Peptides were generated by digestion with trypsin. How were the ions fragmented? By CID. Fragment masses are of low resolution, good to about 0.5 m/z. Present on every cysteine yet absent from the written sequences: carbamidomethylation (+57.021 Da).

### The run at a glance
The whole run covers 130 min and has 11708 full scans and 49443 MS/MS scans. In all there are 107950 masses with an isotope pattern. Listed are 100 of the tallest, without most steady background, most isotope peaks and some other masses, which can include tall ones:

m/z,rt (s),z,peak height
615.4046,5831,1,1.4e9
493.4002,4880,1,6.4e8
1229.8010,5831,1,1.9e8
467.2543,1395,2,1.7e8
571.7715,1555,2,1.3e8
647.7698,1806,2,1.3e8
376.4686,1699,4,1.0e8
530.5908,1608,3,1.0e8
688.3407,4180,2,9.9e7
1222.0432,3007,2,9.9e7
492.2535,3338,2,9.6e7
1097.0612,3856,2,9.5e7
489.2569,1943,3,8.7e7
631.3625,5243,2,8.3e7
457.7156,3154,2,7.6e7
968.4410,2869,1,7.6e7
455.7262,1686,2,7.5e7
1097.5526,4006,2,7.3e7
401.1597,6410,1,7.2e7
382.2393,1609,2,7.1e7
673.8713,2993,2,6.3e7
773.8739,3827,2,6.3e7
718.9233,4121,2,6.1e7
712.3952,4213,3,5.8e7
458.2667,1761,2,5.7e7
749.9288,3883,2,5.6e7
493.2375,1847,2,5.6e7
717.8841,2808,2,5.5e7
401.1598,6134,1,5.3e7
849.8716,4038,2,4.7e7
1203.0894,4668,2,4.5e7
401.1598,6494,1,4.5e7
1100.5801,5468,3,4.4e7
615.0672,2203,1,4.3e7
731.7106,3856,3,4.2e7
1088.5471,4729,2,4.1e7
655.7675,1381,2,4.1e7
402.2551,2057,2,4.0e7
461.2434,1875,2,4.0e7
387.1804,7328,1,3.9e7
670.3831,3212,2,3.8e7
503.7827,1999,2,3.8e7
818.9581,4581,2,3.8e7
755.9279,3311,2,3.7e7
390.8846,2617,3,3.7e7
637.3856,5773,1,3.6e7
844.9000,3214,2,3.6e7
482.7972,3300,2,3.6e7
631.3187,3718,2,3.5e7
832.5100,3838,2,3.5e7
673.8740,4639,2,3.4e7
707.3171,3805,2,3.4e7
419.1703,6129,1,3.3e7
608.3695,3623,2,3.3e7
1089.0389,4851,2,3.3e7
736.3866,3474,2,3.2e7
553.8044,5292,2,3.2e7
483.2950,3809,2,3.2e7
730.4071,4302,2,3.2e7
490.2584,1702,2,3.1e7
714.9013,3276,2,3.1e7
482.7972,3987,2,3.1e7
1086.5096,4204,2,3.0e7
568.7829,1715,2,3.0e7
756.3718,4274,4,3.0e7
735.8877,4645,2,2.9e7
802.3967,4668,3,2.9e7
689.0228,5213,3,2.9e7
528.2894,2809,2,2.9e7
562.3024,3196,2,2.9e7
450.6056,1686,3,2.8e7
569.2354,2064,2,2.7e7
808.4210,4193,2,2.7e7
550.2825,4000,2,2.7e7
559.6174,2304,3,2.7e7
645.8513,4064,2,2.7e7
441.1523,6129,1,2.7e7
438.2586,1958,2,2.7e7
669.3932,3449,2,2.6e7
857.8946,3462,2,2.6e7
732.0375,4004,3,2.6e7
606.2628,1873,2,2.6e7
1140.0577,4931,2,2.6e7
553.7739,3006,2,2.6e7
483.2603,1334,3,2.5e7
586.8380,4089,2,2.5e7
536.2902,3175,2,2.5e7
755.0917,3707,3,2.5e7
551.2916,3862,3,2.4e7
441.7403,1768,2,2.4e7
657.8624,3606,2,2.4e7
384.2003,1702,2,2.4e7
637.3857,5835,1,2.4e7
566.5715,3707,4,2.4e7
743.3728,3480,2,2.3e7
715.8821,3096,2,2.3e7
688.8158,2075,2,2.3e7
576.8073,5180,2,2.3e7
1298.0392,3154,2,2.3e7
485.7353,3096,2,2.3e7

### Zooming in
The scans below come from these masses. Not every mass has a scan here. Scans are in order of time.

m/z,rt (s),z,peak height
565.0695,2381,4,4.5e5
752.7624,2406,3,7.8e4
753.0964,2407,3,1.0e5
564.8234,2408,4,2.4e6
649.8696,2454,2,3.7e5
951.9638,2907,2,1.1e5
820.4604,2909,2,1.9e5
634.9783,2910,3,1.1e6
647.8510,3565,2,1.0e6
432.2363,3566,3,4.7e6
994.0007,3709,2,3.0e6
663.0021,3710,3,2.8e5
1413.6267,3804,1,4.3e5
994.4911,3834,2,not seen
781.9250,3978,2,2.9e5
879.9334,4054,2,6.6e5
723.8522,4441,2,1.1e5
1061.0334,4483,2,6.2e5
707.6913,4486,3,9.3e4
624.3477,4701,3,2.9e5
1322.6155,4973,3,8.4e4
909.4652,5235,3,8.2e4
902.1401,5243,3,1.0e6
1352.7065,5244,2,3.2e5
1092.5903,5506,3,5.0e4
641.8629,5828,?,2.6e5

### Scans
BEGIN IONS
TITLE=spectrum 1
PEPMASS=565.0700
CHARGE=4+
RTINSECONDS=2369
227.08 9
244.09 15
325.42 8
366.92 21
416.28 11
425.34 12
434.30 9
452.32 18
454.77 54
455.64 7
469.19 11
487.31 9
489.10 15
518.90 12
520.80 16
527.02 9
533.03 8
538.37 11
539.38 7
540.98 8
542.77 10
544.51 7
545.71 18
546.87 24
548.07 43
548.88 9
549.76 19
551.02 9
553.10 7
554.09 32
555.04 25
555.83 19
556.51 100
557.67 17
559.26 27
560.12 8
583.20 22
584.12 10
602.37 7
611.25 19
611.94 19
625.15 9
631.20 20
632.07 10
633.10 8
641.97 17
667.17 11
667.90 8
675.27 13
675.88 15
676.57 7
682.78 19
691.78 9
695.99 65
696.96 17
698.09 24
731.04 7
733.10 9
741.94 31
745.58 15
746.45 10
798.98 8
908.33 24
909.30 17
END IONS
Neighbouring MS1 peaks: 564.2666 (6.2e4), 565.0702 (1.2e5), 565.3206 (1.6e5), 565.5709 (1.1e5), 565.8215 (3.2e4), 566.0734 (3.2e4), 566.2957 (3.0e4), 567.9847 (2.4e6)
Shortlist: {"SRPKPTTVGALLKPLN(+0.98)SEYGK": "fairly high, 95%"}
Fragment annotation: 695.99 = y13 2+, 454.77 = y8 2+, 548.07 = b5-H2O, 698.09 = y6, 908.33 = y8, 583.20 = y5, 366.92 = y3, 611.25 = b12 2+, 909.30 = y8 M+1, 745.58 = y14 2+, 244.09 = b2, 675.27 = b13 2+, 469.19 = b4, 667.17 = b6 or y12 2+, 584.12 = y5 M+1, 434.30 = b8 2+, 548.88 = b5-H2O M+1, 602.37 = b12-H2O 2+

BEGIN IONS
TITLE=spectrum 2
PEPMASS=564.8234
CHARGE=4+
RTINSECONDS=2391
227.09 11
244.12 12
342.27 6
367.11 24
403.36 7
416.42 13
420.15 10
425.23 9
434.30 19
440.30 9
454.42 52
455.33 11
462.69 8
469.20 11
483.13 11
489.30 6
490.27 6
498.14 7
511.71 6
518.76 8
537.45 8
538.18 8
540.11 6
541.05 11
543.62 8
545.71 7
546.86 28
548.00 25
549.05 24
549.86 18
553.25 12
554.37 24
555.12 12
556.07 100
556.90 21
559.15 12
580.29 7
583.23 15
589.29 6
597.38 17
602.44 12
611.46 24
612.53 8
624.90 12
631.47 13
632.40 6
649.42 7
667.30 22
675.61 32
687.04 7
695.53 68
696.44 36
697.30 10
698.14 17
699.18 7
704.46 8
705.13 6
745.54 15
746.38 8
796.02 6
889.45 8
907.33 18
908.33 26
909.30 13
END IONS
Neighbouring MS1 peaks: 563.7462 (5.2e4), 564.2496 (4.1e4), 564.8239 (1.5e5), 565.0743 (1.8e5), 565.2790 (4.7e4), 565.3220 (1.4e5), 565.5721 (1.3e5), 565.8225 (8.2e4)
Against scan 1, the neutral mass is about 0.99 Da lighter. Shared peaks include that scan's b4, b8 2+, b12 2+, b13 2+, y3, y5, y8 2+ and y13 2+.
Shortlist: {"SRPKPTTVGALLKPLNSEYGK": "high, 99%"}
Fragment annotation: 695.53 = y13 2+, 454.42 = y8 2+, 675.61 = b13 2+, 611.46 = b12 2+, 367.11 = y3, 667.30 = b6, 434.30 = b8 2+, 907.33 = y8, 583.23 = y5, 631.47 = y11 2+, 602.44 = b12-H2O 2+, 244.12 = b2, 555.12 = b11 2+, 227.09 = b2-NH3, 469.20 = b4, 483.13 = b14 3+, 462.69 = b9 2+, 889.45 = y8-H2O, 649.42 = b6-H2O, 498.14 = b10 2+, 489.30 = b10-H2O 2+

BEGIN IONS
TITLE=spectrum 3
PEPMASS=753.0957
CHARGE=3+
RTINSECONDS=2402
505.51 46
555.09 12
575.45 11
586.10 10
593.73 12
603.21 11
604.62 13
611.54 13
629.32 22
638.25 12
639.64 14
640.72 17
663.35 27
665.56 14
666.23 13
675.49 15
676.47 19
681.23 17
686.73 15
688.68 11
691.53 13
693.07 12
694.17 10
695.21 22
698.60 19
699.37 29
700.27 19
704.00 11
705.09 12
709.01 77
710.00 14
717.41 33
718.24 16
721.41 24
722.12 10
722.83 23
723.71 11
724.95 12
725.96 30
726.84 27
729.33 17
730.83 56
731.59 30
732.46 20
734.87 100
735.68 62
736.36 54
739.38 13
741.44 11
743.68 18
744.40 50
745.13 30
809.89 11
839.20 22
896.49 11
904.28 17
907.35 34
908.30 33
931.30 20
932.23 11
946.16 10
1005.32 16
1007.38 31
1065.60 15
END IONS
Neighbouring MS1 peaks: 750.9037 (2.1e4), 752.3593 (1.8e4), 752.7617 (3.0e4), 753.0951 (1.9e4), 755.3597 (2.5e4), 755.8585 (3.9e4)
Shortlist: unknown

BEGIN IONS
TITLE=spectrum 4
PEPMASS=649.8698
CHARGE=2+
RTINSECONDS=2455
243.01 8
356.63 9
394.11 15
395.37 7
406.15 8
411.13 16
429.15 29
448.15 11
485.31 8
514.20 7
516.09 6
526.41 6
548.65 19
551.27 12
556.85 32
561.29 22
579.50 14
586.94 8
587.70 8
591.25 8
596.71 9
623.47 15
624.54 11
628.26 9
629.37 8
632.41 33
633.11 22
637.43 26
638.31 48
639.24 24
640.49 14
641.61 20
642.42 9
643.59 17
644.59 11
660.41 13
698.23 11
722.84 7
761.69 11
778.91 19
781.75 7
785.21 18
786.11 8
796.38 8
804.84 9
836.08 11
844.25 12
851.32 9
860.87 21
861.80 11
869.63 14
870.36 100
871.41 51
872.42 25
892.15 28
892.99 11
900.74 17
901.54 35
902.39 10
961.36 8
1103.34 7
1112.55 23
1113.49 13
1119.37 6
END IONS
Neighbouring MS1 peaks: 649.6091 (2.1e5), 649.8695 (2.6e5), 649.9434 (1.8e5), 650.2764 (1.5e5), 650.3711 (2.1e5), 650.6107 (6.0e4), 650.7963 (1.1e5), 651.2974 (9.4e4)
Shortlist: {"SVGGQPIVIDSVK": "fairly high, 85%", "anything else": "very low, 15%"}
Fragment annotation: 870.36 = y8, 871.41 = y8 M+1, 556.85 = y11 2+, 429.15 = b5, 1112.55 = y11, 561.29 = y5, 411.13 = b5-H2O, 660.41 = y6, 1113.49 = y11 M+1, 448.15 = y4, 851.32 = b9

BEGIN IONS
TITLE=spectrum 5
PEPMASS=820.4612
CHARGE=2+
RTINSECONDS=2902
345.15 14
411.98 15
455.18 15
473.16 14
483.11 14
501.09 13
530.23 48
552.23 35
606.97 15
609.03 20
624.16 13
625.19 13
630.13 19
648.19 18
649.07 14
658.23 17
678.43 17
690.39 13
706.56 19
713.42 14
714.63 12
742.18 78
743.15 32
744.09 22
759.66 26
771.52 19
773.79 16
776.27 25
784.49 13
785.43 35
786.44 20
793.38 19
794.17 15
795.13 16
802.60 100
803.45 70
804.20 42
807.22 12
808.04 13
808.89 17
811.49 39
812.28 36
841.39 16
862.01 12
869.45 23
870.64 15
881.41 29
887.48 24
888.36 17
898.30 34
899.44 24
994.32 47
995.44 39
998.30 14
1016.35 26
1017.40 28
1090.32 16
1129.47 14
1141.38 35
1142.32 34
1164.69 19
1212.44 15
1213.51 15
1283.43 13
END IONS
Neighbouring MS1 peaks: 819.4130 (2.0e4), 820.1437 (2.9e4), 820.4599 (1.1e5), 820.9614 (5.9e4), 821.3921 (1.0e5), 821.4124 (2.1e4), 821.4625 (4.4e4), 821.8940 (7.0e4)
Shortlist: {"LVGQLLEQTQGQVAR": "high, 99%"}
Fragment annotation: 530.23 = y5, 811.49 = precursor-H2O 2+, 881.41 = b8, 1016.35 = y9, 887.48 = y8, 888.36 = y8 M+1, 658.23 = y6, 455.18 = y4-H2O, 473.16 = y4, 1129.47 = y10, 345.15 = y3, 624.16 = b6

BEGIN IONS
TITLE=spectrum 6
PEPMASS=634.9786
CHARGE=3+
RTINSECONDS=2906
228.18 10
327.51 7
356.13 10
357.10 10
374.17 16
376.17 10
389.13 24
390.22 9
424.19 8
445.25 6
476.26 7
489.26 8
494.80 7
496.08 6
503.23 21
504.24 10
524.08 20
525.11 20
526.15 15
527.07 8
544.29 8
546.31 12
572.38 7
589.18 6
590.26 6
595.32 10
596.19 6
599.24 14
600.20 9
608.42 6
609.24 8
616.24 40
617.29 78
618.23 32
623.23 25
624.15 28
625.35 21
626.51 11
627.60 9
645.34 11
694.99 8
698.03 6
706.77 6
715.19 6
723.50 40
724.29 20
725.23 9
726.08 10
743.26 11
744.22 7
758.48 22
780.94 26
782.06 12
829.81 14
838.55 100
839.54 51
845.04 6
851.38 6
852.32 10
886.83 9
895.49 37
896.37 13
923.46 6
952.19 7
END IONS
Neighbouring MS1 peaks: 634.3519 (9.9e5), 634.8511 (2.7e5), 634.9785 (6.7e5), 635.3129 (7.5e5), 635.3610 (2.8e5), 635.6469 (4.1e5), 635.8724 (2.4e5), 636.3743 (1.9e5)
Shortlist: {"LNDDGTVHVLNETFSGGK": "high, 99%"}
Fragment annotation: 838.55 = y16 2+, 723.50 = y14 2+, 616.24 = b6, 895.49 = y17 2+, 780.94 = y15 2+, 599.24 = b6-NH3, 645.34 = b12-H2O 2+, 852.32 = b8, 228.18 = b2, 694.99 = y13 2+, 476.26 = b9 2+, 715.19 = b7

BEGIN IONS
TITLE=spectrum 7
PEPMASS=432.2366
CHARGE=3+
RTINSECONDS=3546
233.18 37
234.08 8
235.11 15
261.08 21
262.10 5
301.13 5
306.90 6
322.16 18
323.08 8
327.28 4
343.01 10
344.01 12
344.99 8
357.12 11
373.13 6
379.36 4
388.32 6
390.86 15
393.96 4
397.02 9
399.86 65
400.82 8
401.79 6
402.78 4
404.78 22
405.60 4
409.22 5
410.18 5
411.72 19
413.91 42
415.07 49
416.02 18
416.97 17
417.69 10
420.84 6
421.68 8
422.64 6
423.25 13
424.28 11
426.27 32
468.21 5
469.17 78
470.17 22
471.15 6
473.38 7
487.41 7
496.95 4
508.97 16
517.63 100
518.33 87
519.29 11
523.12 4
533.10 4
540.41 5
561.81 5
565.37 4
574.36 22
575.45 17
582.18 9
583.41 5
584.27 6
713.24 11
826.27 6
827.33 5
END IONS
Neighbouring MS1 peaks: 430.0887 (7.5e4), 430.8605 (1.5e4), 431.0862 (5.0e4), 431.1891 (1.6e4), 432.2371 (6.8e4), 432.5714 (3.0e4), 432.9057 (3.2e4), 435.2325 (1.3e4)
Shortlist: {"FLVHDTLFFR": "high, 99%"}
Fragment annotation: 517.63 = y8 2+, 469.17 = y3, 399.86 = y6 2+, 413.91 = b7 2+, 233.18 = a2, 426.27 = precursor-H2O 3+, 470.17 = y3 M+1, 574.36 = y9 2+, 404.78 = b7-H2O 2+, 261.08 = b2, 322.16 = y2, 235.11 = y3 2+, 713.24 = b6, 357.12 = b6 2+, 582.18 = y4, 487.41 = b8 2+, 826.27 = b7, 468.21 = y7 2+

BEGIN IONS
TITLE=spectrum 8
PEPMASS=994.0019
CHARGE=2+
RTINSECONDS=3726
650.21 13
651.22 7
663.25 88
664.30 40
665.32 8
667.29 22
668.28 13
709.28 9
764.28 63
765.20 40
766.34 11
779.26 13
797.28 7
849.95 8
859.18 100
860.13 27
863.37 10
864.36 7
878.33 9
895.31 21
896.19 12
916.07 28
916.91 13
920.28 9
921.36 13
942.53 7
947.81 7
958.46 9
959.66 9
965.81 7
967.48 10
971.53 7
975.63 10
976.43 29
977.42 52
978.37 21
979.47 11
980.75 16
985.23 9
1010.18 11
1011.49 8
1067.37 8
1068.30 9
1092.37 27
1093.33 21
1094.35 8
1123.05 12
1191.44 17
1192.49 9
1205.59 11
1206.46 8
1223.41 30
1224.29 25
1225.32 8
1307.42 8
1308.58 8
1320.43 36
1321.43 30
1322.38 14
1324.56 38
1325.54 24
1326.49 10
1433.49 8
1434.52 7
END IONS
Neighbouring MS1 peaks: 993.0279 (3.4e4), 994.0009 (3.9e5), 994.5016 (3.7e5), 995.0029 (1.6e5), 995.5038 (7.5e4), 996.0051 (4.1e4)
Shortlist: {"GVNPWIEVDGGVTPANAYK": "high, 99%"}
Fragment annotation: 859.18 = y16 2+, 663.25 = y6, 764.28 = y7, 977.42 = y10, 765.20 = y7 M+1, 664.30 = y6 M+1, 1324.56 = b13, 1320.43 = y13, 1223.41 = b12, 1321.43 = y13 M+1, 916.07 = y17 2+, 1092.37 = y11, 1224.29 = b12 M+1, 1325.54 = b13 M+1, 667.29 = b6, 978.37 = y10 M+1, 895.31 = b8, 1093.33 = y11 M+1, 1191.44 = y12, 650.21 = b6-NH3, 779.26 = b7-NH3, 668.28 = b6 M+1, 896.19 = b8 M+1, 863.37 = y8, 920.28 = y9, 1192.49 = y12 M+1, 878.33 = b8-NH3, 1307.42 = b13-NH3, 1433.49 = y14, 1308.58 = b13-NH3 M+1, 849.95 = y16-H2O 2+, 1067.37 = b10, 1434.52 = y14 M+1, 864.36 = y8 M+1

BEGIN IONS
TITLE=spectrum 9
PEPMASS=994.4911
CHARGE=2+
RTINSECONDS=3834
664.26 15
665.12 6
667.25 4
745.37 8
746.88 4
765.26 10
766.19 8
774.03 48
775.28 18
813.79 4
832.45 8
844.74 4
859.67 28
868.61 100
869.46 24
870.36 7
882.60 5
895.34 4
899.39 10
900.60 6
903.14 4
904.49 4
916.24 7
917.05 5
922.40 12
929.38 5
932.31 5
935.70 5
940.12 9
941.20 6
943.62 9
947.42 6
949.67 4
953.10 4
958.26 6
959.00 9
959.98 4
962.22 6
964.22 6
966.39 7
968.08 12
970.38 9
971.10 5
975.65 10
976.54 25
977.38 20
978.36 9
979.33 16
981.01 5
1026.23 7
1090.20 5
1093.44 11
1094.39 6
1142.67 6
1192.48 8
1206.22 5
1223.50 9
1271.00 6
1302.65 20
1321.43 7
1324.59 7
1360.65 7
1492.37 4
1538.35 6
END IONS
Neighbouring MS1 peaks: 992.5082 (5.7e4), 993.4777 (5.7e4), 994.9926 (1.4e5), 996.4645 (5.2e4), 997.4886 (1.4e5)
Relative to scan 8, the neutral mass is about 0.98 Da heavier. Recurring here: that scan's b6, b8, b12, b13 and y16 2+.
Shortlist: {"GVNPWIEVDGGVTPAN(+0.98)AYK": "fairly high, 90%"}
Fragment annotation: 859.67 = y16 2+, 664.26 = y6, 1093.44 = y11, 765.26 = y7, 978.36 = y10, 1223.50 = b12, 1192.48 = y12, 1324.59 = b13, 1094.39 = y11 M+1, 665.12 = y6 M+1, 667.25 = b6, 895.34 = b8

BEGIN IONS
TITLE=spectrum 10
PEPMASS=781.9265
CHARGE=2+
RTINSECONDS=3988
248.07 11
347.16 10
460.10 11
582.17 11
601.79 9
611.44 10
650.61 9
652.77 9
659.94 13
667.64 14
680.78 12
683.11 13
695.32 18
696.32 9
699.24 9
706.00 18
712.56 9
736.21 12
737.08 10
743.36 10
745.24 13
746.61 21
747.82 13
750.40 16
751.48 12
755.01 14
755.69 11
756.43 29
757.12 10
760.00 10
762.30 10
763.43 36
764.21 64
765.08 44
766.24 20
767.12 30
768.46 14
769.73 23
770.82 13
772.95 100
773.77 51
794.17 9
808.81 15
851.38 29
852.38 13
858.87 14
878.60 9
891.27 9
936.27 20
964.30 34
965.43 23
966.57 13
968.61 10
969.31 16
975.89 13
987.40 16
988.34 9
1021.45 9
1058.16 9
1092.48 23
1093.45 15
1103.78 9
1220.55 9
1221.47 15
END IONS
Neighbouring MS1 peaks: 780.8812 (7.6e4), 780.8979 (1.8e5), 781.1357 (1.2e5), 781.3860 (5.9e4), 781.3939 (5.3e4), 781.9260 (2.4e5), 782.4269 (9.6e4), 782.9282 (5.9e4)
Shortlist: {"QTLQQLDEFLVTK": "fairly high, 90%"}
Fragment annotation: 772.95 = precursor-H2O 2+, 964.30 = y8, 851.38 = y7, 965.43 = y8 M+1, 1092.48 = y9, 695.32 = b6-NH3, 1093.45 = y9 M+1, 852.38 = y7 M+1, 736.21 = y6, 460.10 = y4, 582.17 = b5-NH3, 248.07 = y2, 347.16 = y3, 696.32 = b6-NH3 M+1, 1220.55 = y10

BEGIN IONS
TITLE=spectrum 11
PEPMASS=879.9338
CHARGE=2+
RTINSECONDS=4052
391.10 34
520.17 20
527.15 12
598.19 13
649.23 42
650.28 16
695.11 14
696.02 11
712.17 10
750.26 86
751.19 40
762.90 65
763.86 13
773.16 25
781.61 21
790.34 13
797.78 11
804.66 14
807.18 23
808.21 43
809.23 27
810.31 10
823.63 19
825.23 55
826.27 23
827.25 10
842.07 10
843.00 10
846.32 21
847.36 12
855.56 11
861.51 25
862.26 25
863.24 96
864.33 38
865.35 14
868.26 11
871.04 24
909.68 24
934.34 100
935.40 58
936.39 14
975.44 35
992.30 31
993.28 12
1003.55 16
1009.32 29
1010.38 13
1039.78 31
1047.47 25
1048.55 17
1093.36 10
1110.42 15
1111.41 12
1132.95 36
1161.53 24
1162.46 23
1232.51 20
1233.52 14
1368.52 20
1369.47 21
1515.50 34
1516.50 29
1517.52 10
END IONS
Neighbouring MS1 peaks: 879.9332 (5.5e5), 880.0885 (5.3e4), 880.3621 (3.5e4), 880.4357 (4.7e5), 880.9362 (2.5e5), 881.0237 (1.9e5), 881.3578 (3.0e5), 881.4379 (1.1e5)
Shortlist: {"SFYEANLALTEEFPK": "high, 99%"}
Fragment annotation: 934.34 = y8, 863.24 = y7, 750.26 = y6, 762.90 = y13 2+, 935.40 = y8 M+1, 825.23 = b7, 808.21 = b7-NH3, 649.23 = y5, 751.19 = y6 M+1, 864.33 = y7 M+1, 1515.50 = b13, 391.10 = y3, 992.30 = b9-NH3, 1009.32 = b9, 1516.50 = b13 M+1, 809.23 = b7-NH3 M+1, 1047.47 = y9, 1161.53 = y10, 871.04 = precursor-H2O 2+, 807.18 = b7-H2O, 826.27 = b7 M+1, 1369.47 = b12 M+1, 846.32 = y7-NH3, 520.17 = y4, 1368.52 = b12, 1232.51 = y11, 1048.55 = y9 M+1, 650.28 = y5 M+1, 1110.42 = b10, 1233.52 = y11 M+1, 695.11 = b6-NH3, 1010.38 = b9 M+1, 598.19 = b5, 1111.41 = b10 M+1, 847.36 = y7-NH3 M+1, 993.28 = b9-NH3 M+1, 527.15 = b4, 868.26 = a8, 712.17 = b6, 1093.36 = b10-NH3

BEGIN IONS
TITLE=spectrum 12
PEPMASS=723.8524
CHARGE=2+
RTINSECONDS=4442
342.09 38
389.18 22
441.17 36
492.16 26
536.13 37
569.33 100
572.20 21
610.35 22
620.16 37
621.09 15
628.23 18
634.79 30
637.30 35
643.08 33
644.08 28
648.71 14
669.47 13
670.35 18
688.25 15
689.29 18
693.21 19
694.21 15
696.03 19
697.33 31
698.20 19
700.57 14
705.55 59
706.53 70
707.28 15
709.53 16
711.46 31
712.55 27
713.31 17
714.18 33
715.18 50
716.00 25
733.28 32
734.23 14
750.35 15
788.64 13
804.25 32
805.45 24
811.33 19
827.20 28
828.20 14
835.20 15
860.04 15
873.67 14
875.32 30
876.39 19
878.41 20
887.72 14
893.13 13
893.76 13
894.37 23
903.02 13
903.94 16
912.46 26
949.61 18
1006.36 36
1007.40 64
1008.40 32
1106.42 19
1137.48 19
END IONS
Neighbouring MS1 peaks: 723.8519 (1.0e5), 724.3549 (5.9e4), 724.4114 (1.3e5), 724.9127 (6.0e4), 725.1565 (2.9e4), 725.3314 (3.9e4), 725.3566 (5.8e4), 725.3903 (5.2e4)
Shortlist: {"DPEVMAALQDVMK": "high, 99%"}
Fragment annotation: 342.09 = b3, 620.16 = y5, 441.17 = b4, 1006.36 = y9, 643.08 = b6, 714.18 = b7, 733.28 = y6, 804.25 = y7, 875.32 = y8, 827.20 = b8, 492.16 = y4, 572.20 = b5, 876.39 = y8 M+1, 621.09 = y5 M+1, 734.23 = y6 M+1, 828.20 = b8 M+1

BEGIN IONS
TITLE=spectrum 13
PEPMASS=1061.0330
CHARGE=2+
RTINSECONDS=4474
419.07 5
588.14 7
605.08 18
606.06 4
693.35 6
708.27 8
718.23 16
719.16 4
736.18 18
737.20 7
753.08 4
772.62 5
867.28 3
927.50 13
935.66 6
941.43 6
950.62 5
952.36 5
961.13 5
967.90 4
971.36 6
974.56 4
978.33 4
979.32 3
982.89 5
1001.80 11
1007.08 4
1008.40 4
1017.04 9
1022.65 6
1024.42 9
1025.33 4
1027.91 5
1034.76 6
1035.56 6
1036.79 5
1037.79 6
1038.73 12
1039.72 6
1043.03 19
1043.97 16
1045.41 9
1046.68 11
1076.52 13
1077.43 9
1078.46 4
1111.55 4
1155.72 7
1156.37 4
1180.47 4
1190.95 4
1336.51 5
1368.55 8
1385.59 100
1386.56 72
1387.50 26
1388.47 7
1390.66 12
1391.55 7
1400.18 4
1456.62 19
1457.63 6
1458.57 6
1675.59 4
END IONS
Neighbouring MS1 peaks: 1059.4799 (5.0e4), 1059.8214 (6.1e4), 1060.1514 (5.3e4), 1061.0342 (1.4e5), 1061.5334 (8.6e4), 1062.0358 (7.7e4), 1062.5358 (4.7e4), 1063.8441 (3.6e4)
Shortlist: {"FEGISMAPPDPILGVSEAYK": "fairly high, 90%"}
Fragment annotation: 1385.59 = y13, 1386.56 = y13 M+1, 1456.62 = y14, 736.18 = b7, 718.23 = b7-H2O, 1076.52 = y10, 1045.41 = b10, 1077.43 = y10 M+1, 708.27 = a7, 737.20 = b7 M+1, 1457.63 = y14 M+1, 693.35 = y13 2+, 419.07 = a4

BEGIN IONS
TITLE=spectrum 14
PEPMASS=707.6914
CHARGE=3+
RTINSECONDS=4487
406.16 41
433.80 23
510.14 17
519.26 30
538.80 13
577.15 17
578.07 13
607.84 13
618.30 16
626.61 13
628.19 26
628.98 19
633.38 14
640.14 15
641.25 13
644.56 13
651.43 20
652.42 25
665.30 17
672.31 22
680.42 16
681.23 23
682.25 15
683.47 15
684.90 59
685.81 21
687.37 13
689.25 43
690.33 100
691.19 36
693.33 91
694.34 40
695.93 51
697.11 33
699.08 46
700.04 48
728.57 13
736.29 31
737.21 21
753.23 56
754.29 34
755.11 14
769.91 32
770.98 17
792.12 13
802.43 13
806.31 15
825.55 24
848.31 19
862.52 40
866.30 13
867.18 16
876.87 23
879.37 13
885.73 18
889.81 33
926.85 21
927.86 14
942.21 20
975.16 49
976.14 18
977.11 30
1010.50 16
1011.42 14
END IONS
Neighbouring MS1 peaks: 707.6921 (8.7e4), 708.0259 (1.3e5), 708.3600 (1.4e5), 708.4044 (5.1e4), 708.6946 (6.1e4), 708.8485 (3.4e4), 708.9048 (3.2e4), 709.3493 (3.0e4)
Shortlist: {"FEGISMAPPDPILGVSEAYK": "fairly high, 90%"}
Fragment annotation: 693.33 = y13 2+, 684.90 = b13 2+, 753.23 = y7, 754.29 = y7 M+1, 736.29 = b7, 628.19 = b12 2+, 433.80 = y8 2+, 848.31 = y8-H2O, 665.30 = b6, 510.14 = y4, 806.31 = b16 2+, 538.80 = y10 2+, 866.30 = y8

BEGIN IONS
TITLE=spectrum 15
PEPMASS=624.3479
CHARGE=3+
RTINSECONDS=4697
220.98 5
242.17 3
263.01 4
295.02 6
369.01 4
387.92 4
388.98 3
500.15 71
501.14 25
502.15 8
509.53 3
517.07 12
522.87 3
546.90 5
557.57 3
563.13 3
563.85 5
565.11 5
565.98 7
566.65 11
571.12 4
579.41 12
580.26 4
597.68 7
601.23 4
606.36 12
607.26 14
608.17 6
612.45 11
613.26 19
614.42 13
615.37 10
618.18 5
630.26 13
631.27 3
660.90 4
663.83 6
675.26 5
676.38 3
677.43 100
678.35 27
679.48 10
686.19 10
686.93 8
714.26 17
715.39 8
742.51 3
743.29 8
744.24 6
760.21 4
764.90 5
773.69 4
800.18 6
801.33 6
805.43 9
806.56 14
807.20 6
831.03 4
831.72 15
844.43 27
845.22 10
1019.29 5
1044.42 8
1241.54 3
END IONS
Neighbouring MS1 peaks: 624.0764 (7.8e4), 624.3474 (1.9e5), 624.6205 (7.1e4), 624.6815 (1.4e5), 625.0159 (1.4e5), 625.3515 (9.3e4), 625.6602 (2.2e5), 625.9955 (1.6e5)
Shortlist: no confident match

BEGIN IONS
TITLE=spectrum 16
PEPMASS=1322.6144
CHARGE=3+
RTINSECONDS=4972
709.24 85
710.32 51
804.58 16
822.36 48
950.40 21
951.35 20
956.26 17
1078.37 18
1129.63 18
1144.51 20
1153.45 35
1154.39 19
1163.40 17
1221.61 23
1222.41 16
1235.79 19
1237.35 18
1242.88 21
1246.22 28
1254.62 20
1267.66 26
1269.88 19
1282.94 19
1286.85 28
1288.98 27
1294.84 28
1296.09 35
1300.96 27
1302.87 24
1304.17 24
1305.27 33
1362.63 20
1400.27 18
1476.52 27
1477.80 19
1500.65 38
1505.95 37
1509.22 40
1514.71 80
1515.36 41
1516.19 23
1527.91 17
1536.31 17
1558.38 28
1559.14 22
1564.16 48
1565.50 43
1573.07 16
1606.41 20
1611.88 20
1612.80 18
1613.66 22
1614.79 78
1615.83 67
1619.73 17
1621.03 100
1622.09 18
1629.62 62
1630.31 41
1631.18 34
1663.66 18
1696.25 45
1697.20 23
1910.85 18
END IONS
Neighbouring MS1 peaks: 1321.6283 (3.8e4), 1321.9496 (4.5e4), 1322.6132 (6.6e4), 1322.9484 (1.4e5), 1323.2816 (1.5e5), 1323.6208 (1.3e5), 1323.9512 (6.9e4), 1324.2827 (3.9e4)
Shortlist: {"MGGTTQYTVNNQMVNATLMNIADNPTNVQLPGMYNK with a sodium ion in place of a proton (+21.982 Da); the site is not settled": "low, 40%", "anything else": "low, 60%"}
Fragment annotation: 709.24 = y6, 1629.62 = b30 2+, 710.32 = y6 M+1, 822.36 = y7, 1696.25 = y30 2+, 1246.22 = b23 2+, 1267.66 = a12, 950.40 = y8, 1910.85 = y17, 1400.27 = y25 2+, 1078.37 = y19 2+, 1163.40 = y10, 956.26 = y17 2+, 1573.07 = b29 2+

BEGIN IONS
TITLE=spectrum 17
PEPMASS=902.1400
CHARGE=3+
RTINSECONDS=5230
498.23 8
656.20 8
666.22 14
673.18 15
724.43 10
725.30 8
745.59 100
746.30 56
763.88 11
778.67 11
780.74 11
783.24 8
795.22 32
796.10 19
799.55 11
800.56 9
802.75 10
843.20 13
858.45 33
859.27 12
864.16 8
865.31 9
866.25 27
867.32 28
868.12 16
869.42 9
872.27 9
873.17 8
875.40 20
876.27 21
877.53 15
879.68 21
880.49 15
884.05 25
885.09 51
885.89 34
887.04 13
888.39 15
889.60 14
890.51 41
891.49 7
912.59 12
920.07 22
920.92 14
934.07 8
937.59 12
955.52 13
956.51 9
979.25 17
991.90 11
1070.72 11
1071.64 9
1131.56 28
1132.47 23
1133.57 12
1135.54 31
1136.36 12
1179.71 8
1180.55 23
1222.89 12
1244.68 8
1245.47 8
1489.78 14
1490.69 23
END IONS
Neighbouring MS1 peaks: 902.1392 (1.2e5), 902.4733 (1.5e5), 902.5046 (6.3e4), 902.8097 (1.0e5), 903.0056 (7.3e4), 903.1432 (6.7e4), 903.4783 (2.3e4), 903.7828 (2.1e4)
Shortlist: {"LDGLVIIGGVTSNTDAAQLAETFAEAK": "fairly high, 90%"}
Fragment annotation: 795.22 = y7, 866.25 = y8, 920.07 = b19 2+, 796.10 = y7 M+1, 979.25 = y9, 666.22 = y6, 955.52 = b20 2+, 937.59 = b10, 763.88 = b16 2+, 1070.72 = b22 2+, 799.55 = b17 2+, 724.43 = b7 or y14-H2O 2+, 1179.71 = b24 2+, 934.07 = y18 2+, 498.23 = b5

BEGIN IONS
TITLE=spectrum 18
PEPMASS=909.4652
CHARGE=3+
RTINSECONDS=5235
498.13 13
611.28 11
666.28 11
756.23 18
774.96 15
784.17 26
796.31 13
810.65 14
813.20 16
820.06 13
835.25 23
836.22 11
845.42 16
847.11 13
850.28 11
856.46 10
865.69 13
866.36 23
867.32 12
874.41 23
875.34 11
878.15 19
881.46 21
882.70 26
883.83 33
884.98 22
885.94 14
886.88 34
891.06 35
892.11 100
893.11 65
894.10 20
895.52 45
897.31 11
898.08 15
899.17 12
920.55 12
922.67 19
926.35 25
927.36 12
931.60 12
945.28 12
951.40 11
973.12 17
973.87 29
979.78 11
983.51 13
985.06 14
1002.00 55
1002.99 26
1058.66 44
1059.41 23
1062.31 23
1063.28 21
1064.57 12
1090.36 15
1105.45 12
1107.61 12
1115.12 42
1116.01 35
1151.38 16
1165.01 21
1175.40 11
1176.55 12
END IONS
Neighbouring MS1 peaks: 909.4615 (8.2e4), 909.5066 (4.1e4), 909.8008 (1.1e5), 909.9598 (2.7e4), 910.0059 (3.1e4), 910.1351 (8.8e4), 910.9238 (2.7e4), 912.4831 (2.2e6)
Shortlist: {"LDGLVIIGGVTSNTDAAQLAETFAEAK, carrying a sodium ion in place of a proton (+21.982 Da) at an undetermined site": "low, 40%", "anything else": "low, 60%"}
Fragment annotation: 1002.00 = y20 2+, 895.52 = y17 2+, 1058.66 = y21 2+, 1115.12 = y22 2+, 874.41 = b18 2+, 866.36 = y8, 774.96 = b16 2+, 810.65 = b17 2+, 867.32 = y8 M+1, 1107.61 = y10, 945.28 = y18 2+, 611.28 = b6, 666.28 = y6

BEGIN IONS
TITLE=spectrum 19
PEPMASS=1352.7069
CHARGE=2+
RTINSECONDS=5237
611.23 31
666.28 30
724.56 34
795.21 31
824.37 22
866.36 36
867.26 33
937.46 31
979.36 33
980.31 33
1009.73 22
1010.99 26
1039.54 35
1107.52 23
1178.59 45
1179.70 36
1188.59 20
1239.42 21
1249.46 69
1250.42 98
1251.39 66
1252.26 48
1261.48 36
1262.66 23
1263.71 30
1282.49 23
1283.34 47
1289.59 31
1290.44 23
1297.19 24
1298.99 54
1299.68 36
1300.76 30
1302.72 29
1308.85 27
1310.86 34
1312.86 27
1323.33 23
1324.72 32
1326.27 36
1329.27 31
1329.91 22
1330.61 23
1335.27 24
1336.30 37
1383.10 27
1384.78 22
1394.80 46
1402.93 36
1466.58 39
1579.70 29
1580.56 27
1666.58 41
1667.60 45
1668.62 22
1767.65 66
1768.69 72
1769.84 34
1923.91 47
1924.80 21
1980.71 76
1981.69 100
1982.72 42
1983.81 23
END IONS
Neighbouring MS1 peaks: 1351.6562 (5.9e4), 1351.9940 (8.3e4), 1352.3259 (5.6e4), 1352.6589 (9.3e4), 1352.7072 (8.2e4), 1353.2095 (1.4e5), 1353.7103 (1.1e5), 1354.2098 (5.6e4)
Same neutral mass as scan 17, in a different charge state and at about the same time. Recurring here: scan 17's b10, y6, y7, y8 and y9.
Shortlist: {"LDGLVIIGGVTSNTDAAQLAETFAEAK": "high, 99%"}
Fragment annotation: 1981.69 = y20 M+1, 1980.71 = y20, 1768.69 = y17 M+1, 1249.46 = y12, 1767.65 = y17, 1923.91 = y19, 1667.60 = y16 M+1, 1178.59 = y11, 1666.58 = y16, 866.36 = y8, 1179.70 = y11 M+1, 979.36 = y9, 795.21 = y7, 937.46 = b10, 611.23 = b6, 666.28 = y6, 1579.70 = y15 or b17-H2O, 1107.52 = y10 or b12-H2O, 1239.42 = b13, 1924.80 = y19 M+1

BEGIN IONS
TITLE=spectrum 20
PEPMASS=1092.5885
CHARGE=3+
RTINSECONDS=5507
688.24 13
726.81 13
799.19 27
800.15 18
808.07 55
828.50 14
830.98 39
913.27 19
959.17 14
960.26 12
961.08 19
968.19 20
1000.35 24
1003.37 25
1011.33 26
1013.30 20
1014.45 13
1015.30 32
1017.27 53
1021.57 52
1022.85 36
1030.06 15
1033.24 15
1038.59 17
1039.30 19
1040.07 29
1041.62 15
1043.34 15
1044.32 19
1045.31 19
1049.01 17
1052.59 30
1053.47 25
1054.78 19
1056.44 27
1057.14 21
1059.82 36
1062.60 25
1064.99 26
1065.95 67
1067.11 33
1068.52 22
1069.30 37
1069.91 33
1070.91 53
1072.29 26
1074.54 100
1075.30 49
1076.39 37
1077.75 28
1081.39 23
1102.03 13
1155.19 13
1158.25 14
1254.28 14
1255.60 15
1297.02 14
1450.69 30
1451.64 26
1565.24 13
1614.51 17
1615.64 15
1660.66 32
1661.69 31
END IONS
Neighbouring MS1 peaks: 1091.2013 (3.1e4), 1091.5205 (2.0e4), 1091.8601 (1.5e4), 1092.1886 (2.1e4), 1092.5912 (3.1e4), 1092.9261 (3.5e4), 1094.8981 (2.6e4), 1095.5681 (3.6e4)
Shortlist: {"KFQTEIEAGQVGINVPIPVPLPFFSFTGNK with an M+1 precursor": "low, 60%", "anything else": "low, 40%"}
Fragment annotation: 808.07 = b15 2+, 830.98 = y15 2+, 1059.82 = b20 2+, 1022.85 = y19 2+, 1660.66 = y15, 1661.69 = y15 M+1, 1450.69 = y13, 1011.33 = b19 2+, 1451.64 = y13 M+1, 1072.29 = y20 2+, 913.27 = b17 2+, 1044.32 = y9

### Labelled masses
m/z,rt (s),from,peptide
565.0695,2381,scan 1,SRPKPTTVGALLKPLN(+0.98)SEYGK
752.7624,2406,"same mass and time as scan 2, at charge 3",SRPKPTTVGALLKPLNSEYGK
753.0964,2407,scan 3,unknown
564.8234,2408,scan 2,SRPKPTTVGALLKPLNSEYGK
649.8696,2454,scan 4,SVGGQPIVIDSVK
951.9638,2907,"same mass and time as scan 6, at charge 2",LNDDGTVHVLNETFSGGK
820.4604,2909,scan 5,LVGQLLEQTQGQVAR
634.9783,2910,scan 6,LNDDGTVHVLNETFSGGK
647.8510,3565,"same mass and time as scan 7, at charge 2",FLVHDTLFFR
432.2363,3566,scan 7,FLVHDTLFFR
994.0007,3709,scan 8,GVNPWIEVDGGVTPANAYK
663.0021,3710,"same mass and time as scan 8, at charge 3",GVNPWIEVDGGVTPANAYK
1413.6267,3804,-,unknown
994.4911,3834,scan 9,GVNPWIEVDGGVTPAN(+0.98)AYK
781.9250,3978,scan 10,QTLQQLDEFLVTK
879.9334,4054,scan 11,SFYEANLALTEEFPK
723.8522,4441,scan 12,DPEVMAALQDVMK
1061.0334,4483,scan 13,FEGISMAPPDPILGVSEAYK
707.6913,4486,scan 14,FEGISMAPPDPILGVSEAYK
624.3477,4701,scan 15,unknown
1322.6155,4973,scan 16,MGGTTQYTVNNQMVNATLMNIADNPTNVQLPGMYNK with a sodium ion in place of a proton (+21.982 Da); the site is not settled (only a guess)
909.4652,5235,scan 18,"LDGLVIIGGVTSNTDAAQLAETFAEAK, carrying a sodium ion in place of a proton (+21.982 Da) at an undetermined site (only a guess)"
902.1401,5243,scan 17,LDGLVIIGGVTSNTDAAQLAETFAEAK
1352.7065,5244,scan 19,LDGLVIIGGVTSNTDAAQLAETFAEAK
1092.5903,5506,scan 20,KFQTEIEAGQVGINVPIPVPLPFFSFTGNK with an M+1 precursor (uncertain)
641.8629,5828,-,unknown